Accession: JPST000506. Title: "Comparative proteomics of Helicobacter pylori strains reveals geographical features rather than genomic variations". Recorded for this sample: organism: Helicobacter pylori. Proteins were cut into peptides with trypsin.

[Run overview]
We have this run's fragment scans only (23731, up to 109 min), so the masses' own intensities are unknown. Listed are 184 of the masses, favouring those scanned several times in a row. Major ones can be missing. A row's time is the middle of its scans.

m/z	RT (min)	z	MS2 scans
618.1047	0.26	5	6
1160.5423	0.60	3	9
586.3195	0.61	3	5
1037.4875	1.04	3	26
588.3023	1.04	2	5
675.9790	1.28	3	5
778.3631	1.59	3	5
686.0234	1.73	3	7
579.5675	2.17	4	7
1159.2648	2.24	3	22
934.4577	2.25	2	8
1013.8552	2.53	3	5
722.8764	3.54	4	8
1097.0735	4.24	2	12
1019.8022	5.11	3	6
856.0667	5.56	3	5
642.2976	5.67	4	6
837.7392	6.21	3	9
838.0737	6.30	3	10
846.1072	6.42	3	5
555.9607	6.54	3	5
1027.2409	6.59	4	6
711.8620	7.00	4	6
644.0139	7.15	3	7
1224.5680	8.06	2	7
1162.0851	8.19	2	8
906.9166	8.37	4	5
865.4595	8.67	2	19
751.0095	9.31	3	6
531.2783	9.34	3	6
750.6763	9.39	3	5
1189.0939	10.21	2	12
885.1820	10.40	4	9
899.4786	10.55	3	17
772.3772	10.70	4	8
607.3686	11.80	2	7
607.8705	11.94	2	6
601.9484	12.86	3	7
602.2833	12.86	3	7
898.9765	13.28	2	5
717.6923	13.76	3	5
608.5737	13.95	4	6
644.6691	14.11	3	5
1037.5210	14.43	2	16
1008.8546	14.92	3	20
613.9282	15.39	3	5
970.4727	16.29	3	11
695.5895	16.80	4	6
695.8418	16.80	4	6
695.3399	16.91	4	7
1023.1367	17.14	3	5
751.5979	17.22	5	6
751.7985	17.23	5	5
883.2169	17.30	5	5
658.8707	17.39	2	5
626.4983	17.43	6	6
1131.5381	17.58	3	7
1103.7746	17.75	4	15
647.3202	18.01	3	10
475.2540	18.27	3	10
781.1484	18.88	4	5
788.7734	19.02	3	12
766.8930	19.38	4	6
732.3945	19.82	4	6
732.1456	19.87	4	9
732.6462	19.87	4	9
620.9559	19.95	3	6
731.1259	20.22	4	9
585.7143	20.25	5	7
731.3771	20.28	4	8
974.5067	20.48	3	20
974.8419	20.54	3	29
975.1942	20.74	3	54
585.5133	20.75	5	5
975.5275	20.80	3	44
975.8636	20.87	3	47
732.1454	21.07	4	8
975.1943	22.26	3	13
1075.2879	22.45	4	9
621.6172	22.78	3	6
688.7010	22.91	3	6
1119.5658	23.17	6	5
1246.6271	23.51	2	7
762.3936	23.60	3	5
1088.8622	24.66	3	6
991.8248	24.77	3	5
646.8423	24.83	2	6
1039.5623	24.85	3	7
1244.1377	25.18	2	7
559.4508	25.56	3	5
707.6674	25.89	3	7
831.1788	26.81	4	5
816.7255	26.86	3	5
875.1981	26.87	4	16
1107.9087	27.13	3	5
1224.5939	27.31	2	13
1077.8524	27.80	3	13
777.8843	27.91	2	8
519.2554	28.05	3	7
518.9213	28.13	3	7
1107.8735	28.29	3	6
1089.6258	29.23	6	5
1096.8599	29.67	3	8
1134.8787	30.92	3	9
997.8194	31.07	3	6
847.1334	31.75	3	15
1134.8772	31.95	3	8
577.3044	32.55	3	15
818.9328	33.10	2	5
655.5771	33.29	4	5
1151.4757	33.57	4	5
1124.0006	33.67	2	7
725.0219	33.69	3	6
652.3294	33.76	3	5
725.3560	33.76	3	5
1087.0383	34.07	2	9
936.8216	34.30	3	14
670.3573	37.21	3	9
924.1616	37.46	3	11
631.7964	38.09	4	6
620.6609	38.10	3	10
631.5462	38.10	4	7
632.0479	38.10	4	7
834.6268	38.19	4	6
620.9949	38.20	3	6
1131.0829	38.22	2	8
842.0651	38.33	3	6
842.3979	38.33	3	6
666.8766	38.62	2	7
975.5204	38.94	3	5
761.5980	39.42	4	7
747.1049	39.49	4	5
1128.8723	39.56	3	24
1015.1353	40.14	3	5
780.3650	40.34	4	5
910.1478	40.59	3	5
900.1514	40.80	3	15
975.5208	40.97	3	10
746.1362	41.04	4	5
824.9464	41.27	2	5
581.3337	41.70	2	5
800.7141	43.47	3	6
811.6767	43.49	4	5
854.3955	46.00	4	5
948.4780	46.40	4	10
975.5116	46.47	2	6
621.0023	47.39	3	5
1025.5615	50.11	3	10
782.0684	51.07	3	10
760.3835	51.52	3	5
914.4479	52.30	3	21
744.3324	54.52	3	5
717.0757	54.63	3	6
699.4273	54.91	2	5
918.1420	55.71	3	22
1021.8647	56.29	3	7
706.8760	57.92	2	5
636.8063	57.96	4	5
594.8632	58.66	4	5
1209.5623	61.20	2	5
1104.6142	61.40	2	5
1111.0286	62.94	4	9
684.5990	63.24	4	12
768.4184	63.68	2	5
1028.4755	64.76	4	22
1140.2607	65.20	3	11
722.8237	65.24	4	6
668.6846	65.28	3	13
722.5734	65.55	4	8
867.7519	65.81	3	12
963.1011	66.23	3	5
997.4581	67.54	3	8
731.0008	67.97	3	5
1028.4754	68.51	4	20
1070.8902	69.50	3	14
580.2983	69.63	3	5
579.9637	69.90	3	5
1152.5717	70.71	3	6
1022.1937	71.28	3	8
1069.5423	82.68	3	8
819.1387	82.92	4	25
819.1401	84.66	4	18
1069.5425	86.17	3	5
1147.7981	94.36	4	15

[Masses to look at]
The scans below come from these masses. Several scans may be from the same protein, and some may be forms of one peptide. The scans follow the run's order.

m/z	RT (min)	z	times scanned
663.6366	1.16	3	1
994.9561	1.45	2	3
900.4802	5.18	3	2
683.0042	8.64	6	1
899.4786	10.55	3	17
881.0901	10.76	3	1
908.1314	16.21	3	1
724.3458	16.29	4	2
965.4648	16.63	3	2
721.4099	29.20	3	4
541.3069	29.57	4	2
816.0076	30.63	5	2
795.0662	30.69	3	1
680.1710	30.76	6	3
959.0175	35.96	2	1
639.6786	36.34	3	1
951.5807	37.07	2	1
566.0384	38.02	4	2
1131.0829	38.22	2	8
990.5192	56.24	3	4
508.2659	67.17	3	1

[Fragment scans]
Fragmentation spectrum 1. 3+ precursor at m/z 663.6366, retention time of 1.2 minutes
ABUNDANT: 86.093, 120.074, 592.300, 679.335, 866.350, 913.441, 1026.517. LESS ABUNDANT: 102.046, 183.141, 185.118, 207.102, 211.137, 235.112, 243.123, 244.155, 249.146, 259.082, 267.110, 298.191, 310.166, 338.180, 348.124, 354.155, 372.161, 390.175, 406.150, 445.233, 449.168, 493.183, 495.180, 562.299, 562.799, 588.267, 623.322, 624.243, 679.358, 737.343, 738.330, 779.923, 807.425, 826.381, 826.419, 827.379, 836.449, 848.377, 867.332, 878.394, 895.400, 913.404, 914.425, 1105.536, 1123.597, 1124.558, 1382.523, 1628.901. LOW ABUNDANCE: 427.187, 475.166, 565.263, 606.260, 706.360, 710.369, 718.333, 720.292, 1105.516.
Sequences that fit:
- MSFEELEPLSFSFNSPK, confident, 99%
From: UvrABC system protein A (uvrA, A0A1Q9JA49)
Fragment matches:
* 445.233 = y4
* 562.299 = y10++
* 592.300 = y5
* 624.243 = b5
* 679.335 = y6
* 826.419 = y7
* 866.350 = b7
* 913.441 = y8
* 1026.517 = y9
* 1123.597 = y10

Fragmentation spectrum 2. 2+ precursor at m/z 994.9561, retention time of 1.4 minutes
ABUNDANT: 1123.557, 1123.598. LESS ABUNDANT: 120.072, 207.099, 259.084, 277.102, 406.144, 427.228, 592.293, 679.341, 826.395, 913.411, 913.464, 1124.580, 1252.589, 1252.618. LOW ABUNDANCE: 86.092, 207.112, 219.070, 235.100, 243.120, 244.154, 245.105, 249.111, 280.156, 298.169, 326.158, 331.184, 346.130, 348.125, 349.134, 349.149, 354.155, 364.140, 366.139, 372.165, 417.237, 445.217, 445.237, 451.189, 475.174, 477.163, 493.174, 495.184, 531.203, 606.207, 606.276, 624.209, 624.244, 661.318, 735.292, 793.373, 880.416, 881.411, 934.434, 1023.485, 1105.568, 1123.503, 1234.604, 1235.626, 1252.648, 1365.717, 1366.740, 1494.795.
Same neutral mass as scan 1, in a different charge state and at about the same time. The peaks in common include that scan's b5, y4, y6 and y10.
Sequences that fit:
- MSFEELEPLSFSFNSPK, probable, 90%
From: UvrABC system protein A (uvrA, A0A1Q9JA49)
Fragment matches:
* 349.149 = internal-SFN
* 427.228 = y4-H2O
* 445.237 = y4
* 495.184 = b4
* 624.244 = b5
* 661.318 = y6-H2O
* 679.341 = y6
* 826.395 = y7
* 1105.568 = y10-H2O
* 1123.598 = y10
* 1234.604 = y11-H2O
* 1252.618 = y11
* 1365.717 = y12

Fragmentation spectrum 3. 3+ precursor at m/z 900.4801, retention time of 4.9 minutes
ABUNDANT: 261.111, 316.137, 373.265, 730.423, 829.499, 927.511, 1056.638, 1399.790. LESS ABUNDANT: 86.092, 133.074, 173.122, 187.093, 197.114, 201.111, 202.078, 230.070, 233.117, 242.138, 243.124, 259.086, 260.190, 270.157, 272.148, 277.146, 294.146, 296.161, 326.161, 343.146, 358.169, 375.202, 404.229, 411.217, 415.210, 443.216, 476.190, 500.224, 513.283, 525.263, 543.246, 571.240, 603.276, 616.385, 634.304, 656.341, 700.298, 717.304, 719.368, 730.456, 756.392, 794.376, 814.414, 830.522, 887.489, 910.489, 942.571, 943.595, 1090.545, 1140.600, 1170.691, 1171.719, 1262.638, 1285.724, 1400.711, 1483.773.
Sequences that fit:
- SLDVQITGLPYINDNNLVNSGVILK, probable, 90%
From: LTA synthase family protein (F7218_04850, A0A7K1P0G2)
Fragment matches:
* 525.263 = b5-H2O
* 730.456 = y7
* 814.414 = b8
* 829.499 = y8
* 910.489 = b9-NH3
* 927.511 = b9
* 1056.638 = y10
* 1170.691 = y11
* 1285.724 = y12

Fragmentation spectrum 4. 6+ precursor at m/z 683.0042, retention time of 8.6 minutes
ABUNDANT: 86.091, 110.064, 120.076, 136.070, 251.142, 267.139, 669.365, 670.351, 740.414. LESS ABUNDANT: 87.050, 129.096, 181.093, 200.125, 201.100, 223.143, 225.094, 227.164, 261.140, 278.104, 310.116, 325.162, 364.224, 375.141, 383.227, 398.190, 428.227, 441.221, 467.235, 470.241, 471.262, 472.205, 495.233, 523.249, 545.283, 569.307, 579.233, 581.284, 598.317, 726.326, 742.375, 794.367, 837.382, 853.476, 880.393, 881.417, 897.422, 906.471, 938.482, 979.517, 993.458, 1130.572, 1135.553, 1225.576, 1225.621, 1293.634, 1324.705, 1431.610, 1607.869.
Sequences that fit:
- FFLHYGDM(+15.99)TDSSNLIHLIATTKPTEIYNLAAQSHVK isolated at M+1, possible, 45%
- FFLHYGDM(+15.99)TDSSN(+0.98)LIHLIATTKPTEIYNLAAQSHVK, unlikely, 10%
Deamidation and a 13C precursor both add about 1 Da.
From: GDP-mannose 4,6-dehydratase (gmd, A0ABD6HI03), if the peptide is right
Fragment matches under the best match:
* 545.283 = b4
* 598.317 = y5
* 669.365 = y6
* 853.476 = y8
* 880.393 = b7
* 1130.572 = y10

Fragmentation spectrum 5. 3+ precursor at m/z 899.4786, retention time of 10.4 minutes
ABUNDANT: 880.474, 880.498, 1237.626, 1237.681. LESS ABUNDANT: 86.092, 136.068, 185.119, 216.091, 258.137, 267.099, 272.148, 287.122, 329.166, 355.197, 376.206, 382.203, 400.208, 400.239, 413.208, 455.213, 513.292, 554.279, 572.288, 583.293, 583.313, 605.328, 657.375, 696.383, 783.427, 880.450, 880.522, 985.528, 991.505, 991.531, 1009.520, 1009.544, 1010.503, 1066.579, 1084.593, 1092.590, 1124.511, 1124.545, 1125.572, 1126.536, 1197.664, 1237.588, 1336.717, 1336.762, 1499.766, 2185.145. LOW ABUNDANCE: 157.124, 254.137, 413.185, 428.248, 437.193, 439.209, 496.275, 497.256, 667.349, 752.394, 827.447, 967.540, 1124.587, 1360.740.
Sequences that fit:
- IASQIGSGLTGVLYVLDEPSIGLHEK, confident, 99%
From: UvrABC system protein A (uvrA, A0A1Q9JA49)
Fragment matches:
* 258.137 = y2-H2O
* 382.203 = b4-H2O
* 400.208 = b4
* 413.208 = y3
* 496.275 = b5-NH3
* 513.292 = b5
* 554.279 = y10-NH3++
* 583.313 = y5
* 696.383 = y6
* 783.427 = y7
* 827.447 = b9
* 880.498 = y8
* 985.528 = b11
* 991.531 = y9-H2O
* 1009.520 = y9
* 1066.579 = b12-H2O
* 1084.593 = b12
* 1092.590 = y21++
* 1124.545 = y10
* 1197.664 = b13
* 1237.626 = y11
* 1336.717 = y12
* 1360.740 = b14
* 1499.766 = y13

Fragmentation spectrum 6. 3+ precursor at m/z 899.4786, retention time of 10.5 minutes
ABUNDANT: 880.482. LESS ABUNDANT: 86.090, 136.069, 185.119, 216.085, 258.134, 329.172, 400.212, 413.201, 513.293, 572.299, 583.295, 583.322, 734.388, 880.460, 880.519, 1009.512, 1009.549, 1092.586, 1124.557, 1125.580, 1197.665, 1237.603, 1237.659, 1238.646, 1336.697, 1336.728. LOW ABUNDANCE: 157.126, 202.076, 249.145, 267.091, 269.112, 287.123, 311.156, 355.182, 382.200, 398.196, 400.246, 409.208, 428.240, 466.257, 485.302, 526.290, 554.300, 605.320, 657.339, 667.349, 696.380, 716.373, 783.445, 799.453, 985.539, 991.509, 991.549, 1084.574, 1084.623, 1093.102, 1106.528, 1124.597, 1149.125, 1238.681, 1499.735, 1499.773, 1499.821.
Same precursor as scan 5 and at about the same time. Recurring here: scan 5's b13, y5, y7, y8, y10, y12, y13 and y21++.
Sequences that fit:
- IASQIGSGLTGVLYVLDEPSIGLHEK, probable, 90%
From: UvrABC system protein A (uvrA, A0A1Q9JA49)
Fragment matches:
* 400.212 = b4
* 513.293 = b5
* 526.290 = y4
* 583.322 = y5
* 696.380 = b8-H2O
* 783.445 = y7
* 880.482 = y8
* 985.539 = b11
* 991.509 = y9-H2O
* 1009.549 = y9
* 1092.586 = y21++
* 1106.528 = y10-H2O
* 1124.557 = y10
* 1149.125 = y22++
* 1197.665 = b13
* 1237.659 = y11
* 1336.697 = y12
* 1499.773 = y13

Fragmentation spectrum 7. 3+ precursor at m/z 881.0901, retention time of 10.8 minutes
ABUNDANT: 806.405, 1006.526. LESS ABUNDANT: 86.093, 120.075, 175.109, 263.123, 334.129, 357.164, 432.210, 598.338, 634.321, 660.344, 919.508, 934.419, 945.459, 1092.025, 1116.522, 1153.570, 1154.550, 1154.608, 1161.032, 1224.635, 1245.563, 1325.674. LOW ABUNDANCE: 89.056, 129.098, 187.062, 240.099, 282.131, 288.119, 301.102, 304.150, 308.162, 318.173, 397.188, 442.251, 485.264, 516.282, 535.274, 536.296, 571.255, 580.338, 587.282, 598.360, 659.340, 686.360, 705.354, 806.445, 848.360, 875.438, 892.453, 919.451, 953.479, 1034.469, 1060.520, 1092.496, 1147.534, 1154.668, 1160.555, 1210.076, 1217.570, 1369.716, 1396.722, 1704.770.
Sequences that fit:
- KN(+0.98)GALISMENGEATAFSLFNIQER, probable, 85%
From: Large ribosomal subunit assembly factor BipA (bipA, O25225)
Fragment matches:
* 86.093 = imm. L/I
* 432.210 = y3
* 485.264 = b5
* 580.338 = b6-H2O
* 598.360 = b6
* 659.340 = y5
* 806.405 = y6
* 919.508 = y7
* 945.459 = b9
* 1006.526 = y8
* 1116.522 = b11
* 1153.570 = y9
* 1160.555 = b22-H2O++
* 1161.032 = b22-NH3++
* 1217.570 = a12
* 1224.635 = y10
* 1245.563 = b12
* 1325.674 = y11
* 1396.722 = y12
* 1704.770 = b17-H2O

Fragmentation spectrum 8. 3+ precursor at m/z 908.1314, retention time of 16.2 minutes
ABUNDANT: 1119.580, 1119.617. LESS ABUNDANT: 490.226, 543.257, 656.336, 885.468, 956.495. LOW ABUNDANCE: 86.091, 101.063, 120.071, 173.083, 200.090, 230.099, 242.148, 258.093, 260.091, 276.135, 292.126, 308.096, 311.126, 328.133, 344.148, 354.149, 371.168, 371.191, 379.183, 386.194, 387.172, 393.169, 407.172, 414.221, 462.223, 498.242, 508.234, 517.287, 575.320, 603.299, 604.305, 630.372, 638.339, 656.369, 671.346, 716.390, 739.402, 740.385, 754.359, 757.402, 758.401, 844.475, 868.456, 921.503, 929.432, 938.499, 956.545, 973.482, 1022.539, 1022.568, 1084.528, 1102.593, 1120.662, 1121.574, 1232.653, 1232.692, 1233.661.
Sequences that fit:
- TALQELTQAQFC(+57.02)VIPTYQLLQEK, probable, 90%
From: a variant or close relative of Ribonuclease 3 (rnc, P56118)
Fragment matches:
* 371.191 = internal-LQE
* 407.172 = internal-FC(+57.02)V
* 490.226 = internal-PTYQ
* 630.372 = y5
* 638.339 = b6-H2O
* 656.369 = b6
* 739.402 = b7-H2O
* 740.385 = b7-NH3
* 757.402 = b7
* 868.456 = b8-NH3
* 885.468 = b8
* 921.503 = y7
* 938.499 = b9-H2O
* 956.495 = b9
* 1022.539 = y8
* 1102.593 = y9-NH3
* 1119.617 = y9
* 1232.692 = y10

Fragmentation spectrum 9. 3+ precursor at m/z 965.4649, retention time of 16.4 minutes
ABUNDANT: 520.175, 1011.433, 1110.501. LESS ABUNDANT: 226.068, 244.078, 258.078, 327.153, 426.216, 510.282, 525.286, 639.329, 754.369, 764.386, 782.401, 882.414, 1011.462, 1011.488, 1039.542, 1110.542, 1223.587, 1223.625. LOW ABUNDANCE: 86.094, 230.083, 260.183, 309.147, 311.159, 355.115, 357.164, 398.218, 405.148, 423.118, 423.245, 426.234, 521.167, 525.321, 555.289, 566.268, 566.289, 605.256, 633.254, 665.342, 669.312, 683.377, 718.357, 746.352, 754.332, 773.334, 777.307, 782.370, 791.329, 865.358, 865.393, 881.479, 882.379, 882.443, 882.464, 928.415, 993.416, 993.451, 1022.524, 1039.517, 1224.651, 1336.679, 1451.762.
Sequences that fit:
- ENIPTQVVSAPC(+57.02)FDLLVEQDESYLK, probable, 90%
From: Transketolase (tkt, A0ABD7CB53)
Fragment matches:
* 86.094 = imm. L/I
* 426.234 = internal-NIPT
* 639.329 = y5
* 746.352 = internal-PC(+57.02)FDLL
* 754.369 = y6
* 764.386 = b7-H2O
* 782.401 = b7
* 865.393 = y7-NH3
* 881.479 = b8
* 882.414 = y7
* 993.451 = y8-H2O
* 1011.462 = y8
* 1022.524 = b10-NH3
* 1039.542 = b10
* 1110.542 = y9
* 1223.625 = y10
* 1336.679 = y11

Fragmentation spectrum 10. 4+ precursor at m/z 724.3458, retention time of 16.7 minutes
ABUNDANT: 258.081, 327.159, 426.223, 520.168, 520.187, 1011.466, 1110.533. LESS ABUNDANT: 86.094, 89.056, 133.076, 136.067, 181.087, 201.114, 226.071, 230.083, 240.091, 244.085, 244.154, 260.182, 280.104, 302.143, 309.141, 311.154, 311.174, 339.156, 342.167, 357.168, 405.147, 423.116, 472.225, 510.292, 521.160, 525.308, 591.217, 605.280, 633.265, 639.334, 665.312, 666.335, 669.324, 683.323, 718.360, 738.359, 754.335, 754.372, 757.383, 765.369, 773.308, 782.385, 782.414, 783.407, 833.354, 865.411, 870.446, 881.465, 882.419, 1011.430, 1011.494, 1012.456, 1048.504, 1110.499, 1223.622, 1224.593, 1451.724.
Same neutral mass as scan 9, in a different charge state and at about the same time. Shared peaks include scan 9's b7, b8, y5, y6, y7, y8, y9 and y10.
Sequences that fit:
- ENIPTQVVSAPC(+57.02)FDLLVEQDESYLK, probable, 90%
From: Transketolase (tkt, A0ABD7CB53)
Fragment matches:
* 86.094 = imm. L/I
* 510.292 = y4
* 520.187 = internal-PC(+57.02)FD
* 633.265 = internal-PC(+57.02)FDL
* 639.334 = y5
* 665.312 = b6-H2O
* 683.323 = b6
* 754.372 = y6
* 765.369 = b7-NH3
* 782.414 = b7
* 881.465 = b8
* 882.419 = y7
* 1011.466 = y8
* 1048.504 = y18-NH3++
* 1110.533 = y9
* 1223.622 = y10
* 1451.724 = y12

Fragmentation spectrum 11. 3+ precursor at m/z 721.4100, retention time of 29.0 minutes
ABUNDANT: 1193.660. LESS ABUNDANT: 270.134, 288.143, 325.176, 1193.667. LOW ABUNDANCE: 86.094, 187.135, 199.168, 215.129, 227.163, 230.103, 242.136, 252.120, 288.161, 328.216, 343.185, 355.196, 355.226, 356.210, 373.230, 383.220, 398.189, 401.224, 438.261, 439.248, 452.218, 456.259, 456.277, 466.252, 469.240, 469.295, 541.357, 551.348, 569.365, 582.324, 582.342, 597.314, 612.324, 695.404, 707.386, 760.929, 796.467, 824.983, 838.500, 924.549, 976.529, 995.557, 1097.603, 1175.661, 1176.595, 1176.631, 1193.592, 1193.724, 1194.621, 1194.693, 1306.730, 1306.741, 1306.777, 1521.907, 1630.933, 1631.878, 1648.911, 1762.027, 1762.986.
Sequences that fit:
- SSLILQTLLPTAQTLLNHAK, probable, 90%
From: UvrABC system protein A (uvrA, A0A1Q9JA49)
Fragment matches:
* 86.094 = imm. L/I
* 288.161 = b3
* 452.218 = y4-NH3
* 582.342 = y5
* 760.929 = y14++
* 796.467 = y7
* 824.983 = y15++
* 838.500 = b8-H2O
* 995.557 = y9
* 1175.661 = y11-H2O
* 1176.631 = y11-NH3
* 1193.660 = y11
* 1306.741 = y12
* 1630.933 = y15-H2O
* 1648.911 = y15
* 1762.027 = y16

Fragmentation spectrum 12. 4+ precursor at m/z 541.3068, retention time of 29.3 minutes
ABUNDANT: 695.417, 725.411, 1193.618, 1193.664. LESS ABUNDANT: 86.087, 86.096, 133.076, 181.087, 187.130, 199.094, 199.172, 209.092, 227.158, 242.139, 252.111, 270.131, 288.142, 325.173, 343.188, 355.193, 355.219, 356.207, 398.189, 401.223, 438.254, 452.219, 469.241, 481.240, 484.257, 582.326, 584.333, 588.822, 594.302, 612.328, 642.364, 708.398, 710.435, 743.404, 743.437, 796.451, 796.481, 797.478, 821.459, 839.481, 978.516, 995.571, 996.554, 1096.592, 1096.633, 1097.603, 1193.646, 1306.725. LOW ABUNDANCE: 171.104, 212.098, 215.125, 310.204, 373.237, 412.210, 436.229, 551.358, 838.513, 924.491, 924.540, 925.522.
The same neutral mass as scan 11, in a different charge state and at about the same time. Shared peaks include that scan's y7, y9, y11 and y12.
Sequences that fit:
- SSLILQTLLPTAQTLLNHAK, probable, 90%
From: UvrABC system protein A (uvrA, A0A1Q9JA49)
Fragment matches:
* 86.096 = imm. L/I
* 436.229 = internal-LNHA
* 452.219 = y4-NH3
* 582.326 = y5
* 588.822 = y11-NH3++
* 695.417 = y6
* 725.411 = b7-H2O
* 743.437 = b7
* 796.481 = y7
* 797.478 = y7 isotope
* 838.513 = b8-H2O
* 839.481 = b8-NH3
* 924.540 = y8
* 995.571 = y9
* 1096.592 = y10
* 1097.603 = y10 isotope
* 1193.664 = y11
* 1306.725 = y12

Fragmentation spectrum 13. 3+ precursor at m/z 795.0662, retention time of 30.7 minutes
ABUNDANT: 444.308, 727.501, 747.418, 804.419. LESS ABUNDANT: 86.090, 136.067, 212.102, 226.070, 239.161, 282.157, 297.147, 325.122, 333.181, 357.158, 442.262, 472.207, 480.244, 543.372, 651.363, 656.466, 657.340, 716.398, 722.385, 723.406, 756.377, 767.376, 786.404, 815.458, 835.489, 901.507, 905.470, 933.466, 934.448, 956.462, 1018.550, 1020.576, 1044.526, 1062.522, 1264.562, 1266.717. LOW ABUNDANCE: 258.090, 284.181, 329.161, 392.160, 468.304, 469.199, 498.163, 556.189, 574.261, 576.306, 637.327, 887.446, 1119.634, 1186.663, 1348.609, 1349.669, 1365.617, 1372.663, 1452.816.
Sequences that fit:
- TPFM(+15.99)LSVLLTSDEEGPGIFGTR, probable, 90%
From: Succinyl-diaminopimelate desuccinylase (dapE, A0AAE7PE17)
Fragment matches:
* 333.181 = y3
* 480.244 = y4
* 576.306 = y5-NH3
* 747.418 = y7
* 786.404 = y8-H2O
* 804.419 = y8
* 887.446 = b8-H2O
* 905.470 = b8
* 933.466 = y9
* 1018.550 = b9
* 1044.526 = y10-H2O
* 1062.522 = y10
* 1119.634 = b10
* 1264.562 = y12
* 1348.609 = y13-NH3
* 1365.617 = y13

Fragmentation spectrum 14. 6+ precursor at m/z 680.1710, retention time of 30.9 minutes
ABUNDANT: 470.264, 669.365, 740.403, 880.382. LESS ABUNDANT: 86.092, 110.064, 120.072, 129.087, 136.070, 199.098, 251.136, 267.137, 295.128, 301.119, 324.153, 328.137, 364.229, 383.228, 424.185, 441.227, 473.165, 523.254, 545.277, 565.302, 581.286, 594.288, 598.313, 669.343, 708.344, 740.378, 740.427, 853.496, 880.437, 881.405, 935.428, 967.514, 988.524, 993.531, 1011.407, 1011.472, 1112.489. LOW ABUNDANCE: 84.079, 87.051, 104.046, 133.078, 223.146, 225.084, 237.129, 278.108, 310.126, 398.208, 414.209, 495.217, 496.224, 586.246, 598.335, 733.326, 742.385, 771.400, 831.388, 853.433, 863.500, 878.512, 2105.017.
Sequences that fit:
- FFLHYGDMTDSSNLIHLIATTKPTEIYNLAAQSHVK, probable, 90%
From: GDP-mannose 4,6-dehydratase (gmd, A0ABD6HI03)
Fragment matches:
* 414.209 = internal-LHY
* 470.264 = y4
* 545.277 = b4
* 598.335 = y5
* 669.365 = y6
* 708.344 = b5
* 740.403 = y7
* 853.496 = y8
* 880.382 = b7
* 967.514 = y9
* 1112.489 = b9
* 2105.017 = b18

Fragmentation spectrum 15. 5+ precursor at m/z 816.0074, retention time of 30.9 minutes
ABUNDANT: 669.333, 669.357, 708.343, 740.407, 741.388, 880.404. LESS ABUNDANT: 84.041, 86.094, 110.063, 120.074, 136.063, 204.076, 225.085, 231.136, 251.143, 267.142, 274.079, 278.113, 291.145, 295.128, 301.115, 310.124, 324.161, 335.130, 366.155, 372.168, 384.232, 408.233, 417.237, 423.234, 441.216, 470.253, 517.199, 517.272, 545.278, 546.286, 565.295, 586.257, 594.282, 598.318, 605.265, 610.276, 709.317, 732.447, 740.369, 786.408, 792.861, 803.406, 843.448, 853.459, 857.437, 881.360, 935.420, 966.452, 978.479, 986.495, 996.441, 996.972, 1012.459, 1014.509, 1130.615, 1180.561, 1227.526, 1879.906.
The same neutral mass as scan 14, at another charge and at about the same time. The peaks in common include that scan's b4, b5, y6 and y7.
Sequences that fit:
- FFLHYGDMTDSSNLIHLIATTKPTEIYNLAAQSHVK, possible, 60%
From: GDP-mannose 4,6-dehydratase (gmd, A0ABD6HI03), if the peptide is right
Fragment matches:
* 86.094 = imm. L/I
* 408.233 = b3
* 545.278 = b4
* 605.265 = b10-H2O++
* 669.357 = y6
* 708.343 = b5
* 740.407 = y7
* 880.404 = b7
* 1130.615 = y10
* 1180.561 = b21-H2O++
* 1227.526 = b10

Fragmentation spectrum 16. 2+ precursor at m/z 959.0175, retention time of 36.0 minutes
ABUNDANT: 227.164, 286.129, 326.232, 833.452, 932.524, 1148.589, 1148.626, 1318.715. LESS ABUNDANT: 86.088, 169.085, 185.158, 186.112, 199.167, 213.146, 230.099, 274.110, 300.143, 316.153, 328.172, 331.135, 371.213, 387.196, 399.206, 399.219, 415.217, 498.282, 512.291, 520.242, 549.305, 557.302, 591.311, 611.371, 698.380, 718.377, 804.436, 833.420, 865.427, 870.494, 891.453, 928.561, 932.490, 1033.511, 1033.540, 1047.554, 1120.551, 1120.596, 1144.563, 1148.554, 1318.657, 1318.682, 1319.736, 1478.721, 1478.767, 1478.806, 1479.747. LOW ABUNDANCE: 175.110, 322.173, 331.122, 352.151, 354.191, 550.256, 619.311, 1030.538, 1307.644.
Sequences that fit:
- LLVLC(+57.02)GITDVGNIGGIFR, probable, 90%
From: 23S rRNA (Guanosine(2251)-2'-O)-methyltransferase RlmB (rlmB, A0AAE7P4K0)
Fragment matches:
* 549.305 = y5
* 833.452 = y8
* 870.494 = b8
* 932.524 = y9
* 1030.538 = y10-NH3
* 1047.554 = y10
* 1148.589 = y11
* 1318.715 = y13
* 1478.721 = y14

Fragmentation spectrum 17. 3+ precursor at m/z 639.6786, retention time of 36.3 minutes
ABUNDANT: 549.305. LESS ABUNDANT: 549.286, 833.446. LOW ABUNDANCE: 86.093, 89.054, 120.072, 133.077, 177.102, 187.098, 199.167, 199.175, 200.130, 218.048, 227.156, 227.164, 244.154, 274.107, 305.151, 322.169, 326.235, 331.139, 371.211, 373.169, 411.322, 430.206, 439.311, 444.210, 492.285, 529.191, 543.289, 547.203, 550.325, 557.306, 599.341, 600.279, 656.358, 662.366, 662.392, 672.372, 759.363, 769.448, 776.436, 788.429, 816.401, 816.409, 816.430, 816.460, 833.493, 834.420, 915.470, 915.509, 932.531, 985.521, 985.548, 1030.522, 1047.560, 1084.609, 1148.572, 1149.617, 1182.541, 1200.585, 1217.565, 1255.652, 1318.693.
Same neutral mass as scan 16, in a different charge state and at about the same time. Recurring here: scan 16's y5, y8, y9, y10, y11 and y13.
Sequences that fit:
- LLVLC(+57.02)GITDVGNIGGIFR, probable, 90%
From: 23S rRNA (Guanosine(2251)-2'-O)-methyltransferase RlmB (rlmB, A0AAE7P4K0)
Fragment matches:
* 86.093 = imm. L/I
* 199.175 = a2
* 326.235 = b3
* 331.139 = internal-LC(+57.02)G
* 373.169 = internal-TDVG
* 430.206 = internal-VLC(+57.02)G
* 492.285 = y4
* 549.305 = y5
* 599.341 = b5
* 662.392 = y6
* 769.448 = b7
* 776.436 = y7
* 816.430 = y8-NH3
* 833.446 = y8
* 915.509 = y9-NH3
* 932.531 = y9
* 985.548 = b9
* 1030.522 = y10-NH3
* 1047.560 = y10
* 1084.609 = b10
* 1148.572 = y11
* 1255.652 = b12
* 1318.693 = y13

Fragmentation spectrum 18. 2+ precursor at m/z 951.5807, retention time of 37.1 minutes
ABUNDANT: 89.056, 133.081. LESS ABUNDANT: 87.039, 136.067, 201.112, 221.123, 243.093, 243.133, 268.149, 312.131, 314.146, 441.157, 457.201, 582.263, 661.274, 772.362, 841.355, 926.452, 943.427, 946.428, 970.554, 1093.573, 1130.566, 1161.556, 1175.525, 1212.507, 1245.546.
Sequences that fit: not identified

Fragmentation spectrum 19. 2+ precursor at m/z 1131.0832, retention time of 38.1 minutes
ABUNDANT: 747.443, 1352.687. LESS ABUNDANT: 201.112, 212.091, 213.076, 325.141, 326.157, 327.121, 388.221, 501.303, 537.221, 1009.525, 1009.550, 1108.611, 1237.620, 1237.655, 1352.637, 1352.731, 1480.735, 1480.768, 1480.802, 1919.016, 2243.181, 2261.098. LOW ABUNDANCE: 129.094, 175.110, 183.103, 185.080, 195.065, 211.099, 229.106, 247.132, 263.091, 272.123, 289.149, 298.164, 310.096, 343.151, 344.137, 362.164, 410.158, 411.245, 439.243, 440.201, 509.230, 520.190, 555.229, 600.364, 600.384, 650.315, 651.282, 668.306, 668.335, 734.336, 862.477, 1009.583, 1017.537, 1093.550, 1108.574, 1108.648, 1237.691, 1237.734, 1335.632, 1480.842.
Sequences that fit:
- EVNPDIIKDEVFDFVIVNR, confident, 99%
From: Sodium:calcium antiporter (BB406_05455, A0AAE5NY92)
Fragment matches:
* 537.221 = b5-H2O
* 600.384 = y5
* 650.315 = b6-H2O
* 668.335 = b6
* 747.443 = y6
* 862.477 = y7
* 1009.550 = y8
* 1108.611 = y9
* 1237.655 = y10
* 1335.632 = y11-NH3
* 1352.687 = y11
* 1480.768 = y12
* 1919.016 = y16

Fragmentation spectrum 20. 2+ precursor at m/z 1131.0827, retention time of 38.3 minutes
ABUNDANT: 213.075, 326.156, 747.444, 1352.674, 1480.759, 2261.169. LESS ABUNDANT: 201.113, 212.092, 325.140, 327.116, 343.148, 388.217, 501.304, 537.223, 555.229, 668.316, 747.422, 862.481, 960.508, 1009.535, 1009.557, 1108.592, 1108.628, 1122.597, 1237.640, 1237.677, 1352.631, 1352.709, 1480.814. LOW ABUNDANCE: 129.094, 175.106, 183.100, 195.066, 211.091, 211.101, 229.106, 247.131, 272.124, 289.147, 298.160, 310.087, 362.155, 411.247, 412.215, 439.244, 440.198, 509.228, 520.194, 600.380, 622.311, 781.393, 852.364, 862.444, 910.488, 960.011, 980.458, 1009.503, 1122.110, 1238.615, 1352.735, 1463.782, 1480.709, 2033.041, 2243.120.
The same precursor as scan 19 and at about the same time. The peaks in common include scan 19's y5, y6, y7, y8, y9, y10, y11 and y12.
Sequences that fit:
- EVNPDIIKDEVFDFVIVNR, confident, 99%
From: Sodium:calcium antiporter (BB406_05455, A0AAE5NY92)
Fragment matches:
* 501.304 = y4
* 537.223 = b5-H2O
* 555.229 = b5
* 600.380 = y5
* 668.316 = b6
* 747.444 = y6
* 781.393 = b7
* 862.481 = y7
* 960.011 = y16++
* 960.508 = y16++ isotope
* 1009.557 = y8
* 1108.628 = y9
* 1122.110 = precursor-H2O++
* 1122.597 = precursor-NH3++
* 1237.640 = y10
* 1352.674 = y11
* 1463.782 = y12-NH3
* 1480.759 = y12
* 2033.041 = y17
* 2261.169 = precursor

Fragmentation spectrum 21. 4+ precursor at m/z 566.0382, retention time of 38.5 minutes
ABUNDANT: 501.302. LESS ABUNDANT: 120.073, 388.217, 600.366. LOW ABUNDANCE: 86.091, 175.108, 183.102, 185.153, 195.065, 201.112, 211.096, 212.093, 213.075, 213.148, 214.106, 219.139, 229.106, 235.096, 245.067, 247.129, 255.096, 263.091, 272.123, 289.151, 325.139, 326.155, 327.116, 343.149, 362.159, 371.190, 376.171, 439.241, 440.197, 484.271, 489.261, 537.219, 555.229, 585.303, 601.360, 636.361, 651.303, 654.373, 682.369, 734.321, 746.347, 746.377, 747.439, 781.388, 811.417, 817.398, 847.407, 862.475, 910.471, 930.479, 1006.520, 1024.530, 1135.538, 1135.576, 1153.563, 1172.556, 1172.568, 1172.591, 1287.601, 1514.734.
Sequences that fit:
- EVNPDIIKDEVFDFVIVNR, possible, 60%
From: Sodium:calcium antiporter (BB406_05455, A0AAE5NY92), if the peptide is right
Fragment matches:
* 651.303 = b6-NH3
* 747.439 = y6
* 862.475 = y7
* 1006.520 = b9-H2O
* 1024.530 = b9
* 1135.576 = b10-H2O
* 1153.563 = b10
* 1514.734 = b13

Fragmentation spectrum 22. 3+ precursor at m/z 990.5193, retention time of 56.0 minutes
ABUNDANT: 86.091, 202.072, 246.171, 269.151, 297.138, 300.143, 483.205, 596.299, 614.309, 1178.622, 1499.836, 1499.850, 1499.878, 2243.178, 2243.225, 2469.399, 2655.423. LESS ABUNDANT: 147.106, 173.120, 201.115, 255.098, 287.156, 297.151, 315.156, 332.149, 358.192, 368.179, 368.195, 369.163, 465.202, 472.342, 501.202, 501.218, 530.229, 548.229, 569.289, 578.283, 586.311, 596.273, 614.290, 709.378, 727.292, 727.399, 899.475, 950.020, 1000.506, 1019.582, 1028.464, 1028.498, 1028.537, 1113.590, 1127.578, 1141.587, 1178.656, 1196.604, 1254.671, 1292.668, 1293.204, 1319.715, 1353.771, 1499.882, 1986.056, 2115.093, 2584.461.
Sequences that fit:
- GGSIADIIQESWNVPNRIPYASELLVK, possible, 40%
Fragment matches:
* 297.151 = b4-H2O
* 368.195 = b5-H2O
* 472.342 = y4
* 501.218 = b6
* 548.229 = internal-PYASE
* 586.311 = a7
* 596.299 = b7-H2O
* 614.309 = b7
* 709.378 = b8-H2O
* 727.399 = b8
* 950.020 = y16++
* 1019.582 = y9
* 1113.590 = y19-NH3++
* 1141.587 = b21++
* 1178.622 = y20++
* 1292.668 = y22++
* 1319.715 = y23-NH3++
* 1499.850 = y13
* 1986.056 = y17
* 2115.093 = y18
* 2243.178 = y19
* 2655.423 = y23

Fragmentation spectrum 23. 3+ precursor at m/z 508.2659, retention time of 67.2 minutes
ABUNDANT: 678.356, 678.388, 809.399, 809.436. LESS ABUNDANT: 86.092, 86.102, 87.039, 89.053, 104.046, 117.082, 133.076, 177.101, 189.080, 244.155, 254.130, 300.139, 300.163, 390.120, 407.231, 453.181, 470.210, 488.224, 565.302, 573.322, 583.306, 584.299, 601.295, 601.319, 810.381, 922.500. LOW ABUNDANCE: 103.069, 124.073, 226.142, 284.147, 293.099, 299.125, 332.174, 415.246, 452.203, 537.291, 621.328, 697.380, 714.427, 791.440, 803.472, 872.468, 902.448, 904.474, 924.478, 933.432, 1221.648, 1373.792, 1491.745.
Sequences that fit:
- STLADIIMGLTYPK, probable, 90%
From: Multidrug transporter (BB406_02695, A0A083YGM0)
Fragment matches:
* 407.231 = y3
* 573.322 = a6
* 583.306 = b6-H2O
* 601.319 = b6
* 678.388 = y6
* 809.436 = y7
* 902.448 = b9
* 922.500 = y8
* 1221.648 = y11

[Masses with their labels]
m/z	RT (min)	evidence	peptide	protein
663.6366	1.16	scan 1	MSFEELEPLSFSFNSPK	uvrA
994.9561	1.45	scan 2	MSFEELEPLSFSFNSPK	uvrA
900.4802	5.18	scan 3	SLDVQITGLPYINDNNLVNSGVILK	LTA synthase family protein (A0A7K1P0G2)
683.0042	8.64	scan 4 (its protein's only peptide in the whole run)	FFLHYGDM(+15.99)TDSSNLIHLIATTKPTEIYNLAAQSHVK isolated at M+1 (only a guess)	gmd, if the peptide is right (rests on one peptide)
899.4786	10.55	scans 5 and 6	IASQIGSGLTGVLYVLDEPSIGLHEK	uvrA
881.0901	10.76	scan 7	KN(+0.98)GALISMENGEATAFSLFNIQER	bipA
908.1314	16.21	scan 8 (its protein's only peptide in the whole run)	TALQELTQAQFC(+57.02)VIPTYQLLQEK	a variant or close relative of rnc (rests on one peptide)
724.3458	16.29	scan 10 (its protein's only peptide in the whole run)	ENIPTQVVSAPC(+57.02)FDLLVEQDESYLK	tkt (rests on one peptide)
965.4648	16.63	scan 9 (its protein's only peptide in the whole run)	ENIPTQVVSAPC(+57.02)FDLLVEQDESYLK	tkt (rests on one peptide)
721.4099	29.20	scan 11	SSLILQTLLPTAQTLLNHAK	uvrA
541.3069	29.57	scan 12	SSLILQTLLPTAQTLLNHAK	uvrA
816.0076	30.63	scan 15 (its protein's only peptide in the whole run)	FFLHYGDMTDSSNLIHLIATTKPTEIYNLAAQSHVK (uncertain)	gmd, if the peptide is right (rests on one peptide)
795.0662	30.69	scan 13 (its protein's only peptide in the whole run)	TPFM(+15.99)LSVLLTSDEEGPGIFGTR	dapE (rests on one peptide)
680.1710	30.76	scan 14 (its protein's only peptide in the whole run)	FFLHYGDMTDSSNLIHLIATTKPTEIYNLAAQSHVK	gmd (rests on one peptide)
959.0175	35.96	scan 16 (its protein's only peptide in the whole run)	LLVLC(+57.02)GITDVGNIGGIFR	rlmB (rests on one peptide)
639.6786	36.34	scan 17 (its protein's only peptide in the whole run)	LLVLC(+57.02)GITDVGNIGGIFR	rlmB (rests on one peptide)
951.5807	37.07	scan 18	unlabelled	-
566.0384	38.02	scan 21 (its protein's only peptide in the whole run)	EVNPDIIKDEVFDFVIVNR (uncertain)	Sodium:calcium antiporter (A0AAE5NY92), if the peptide is right (rests on one peptide)
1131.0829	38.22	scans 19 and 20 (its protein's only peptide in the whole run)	EVNPDIIKDEVFDFVIVNR	Sodium:calcium antiporter (A0AAE5NY92) (rests on one peptide)
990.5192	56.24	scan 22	GGSIADIIQESWNVPNRIPYASELLVK (only a guess)	-
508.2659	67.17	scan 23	STLADIIMGLTYPK	Multidrug transporter (A0A083YGM0)

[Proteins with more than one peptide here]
- Scans 1, 2, 5, 6, 11 and 12: 3 peptides of UvrABC system protein A (uvrA, A0A1Q9JA49). These scans cover residues 259-275, 490-515 and 638-657 of its 935 residues.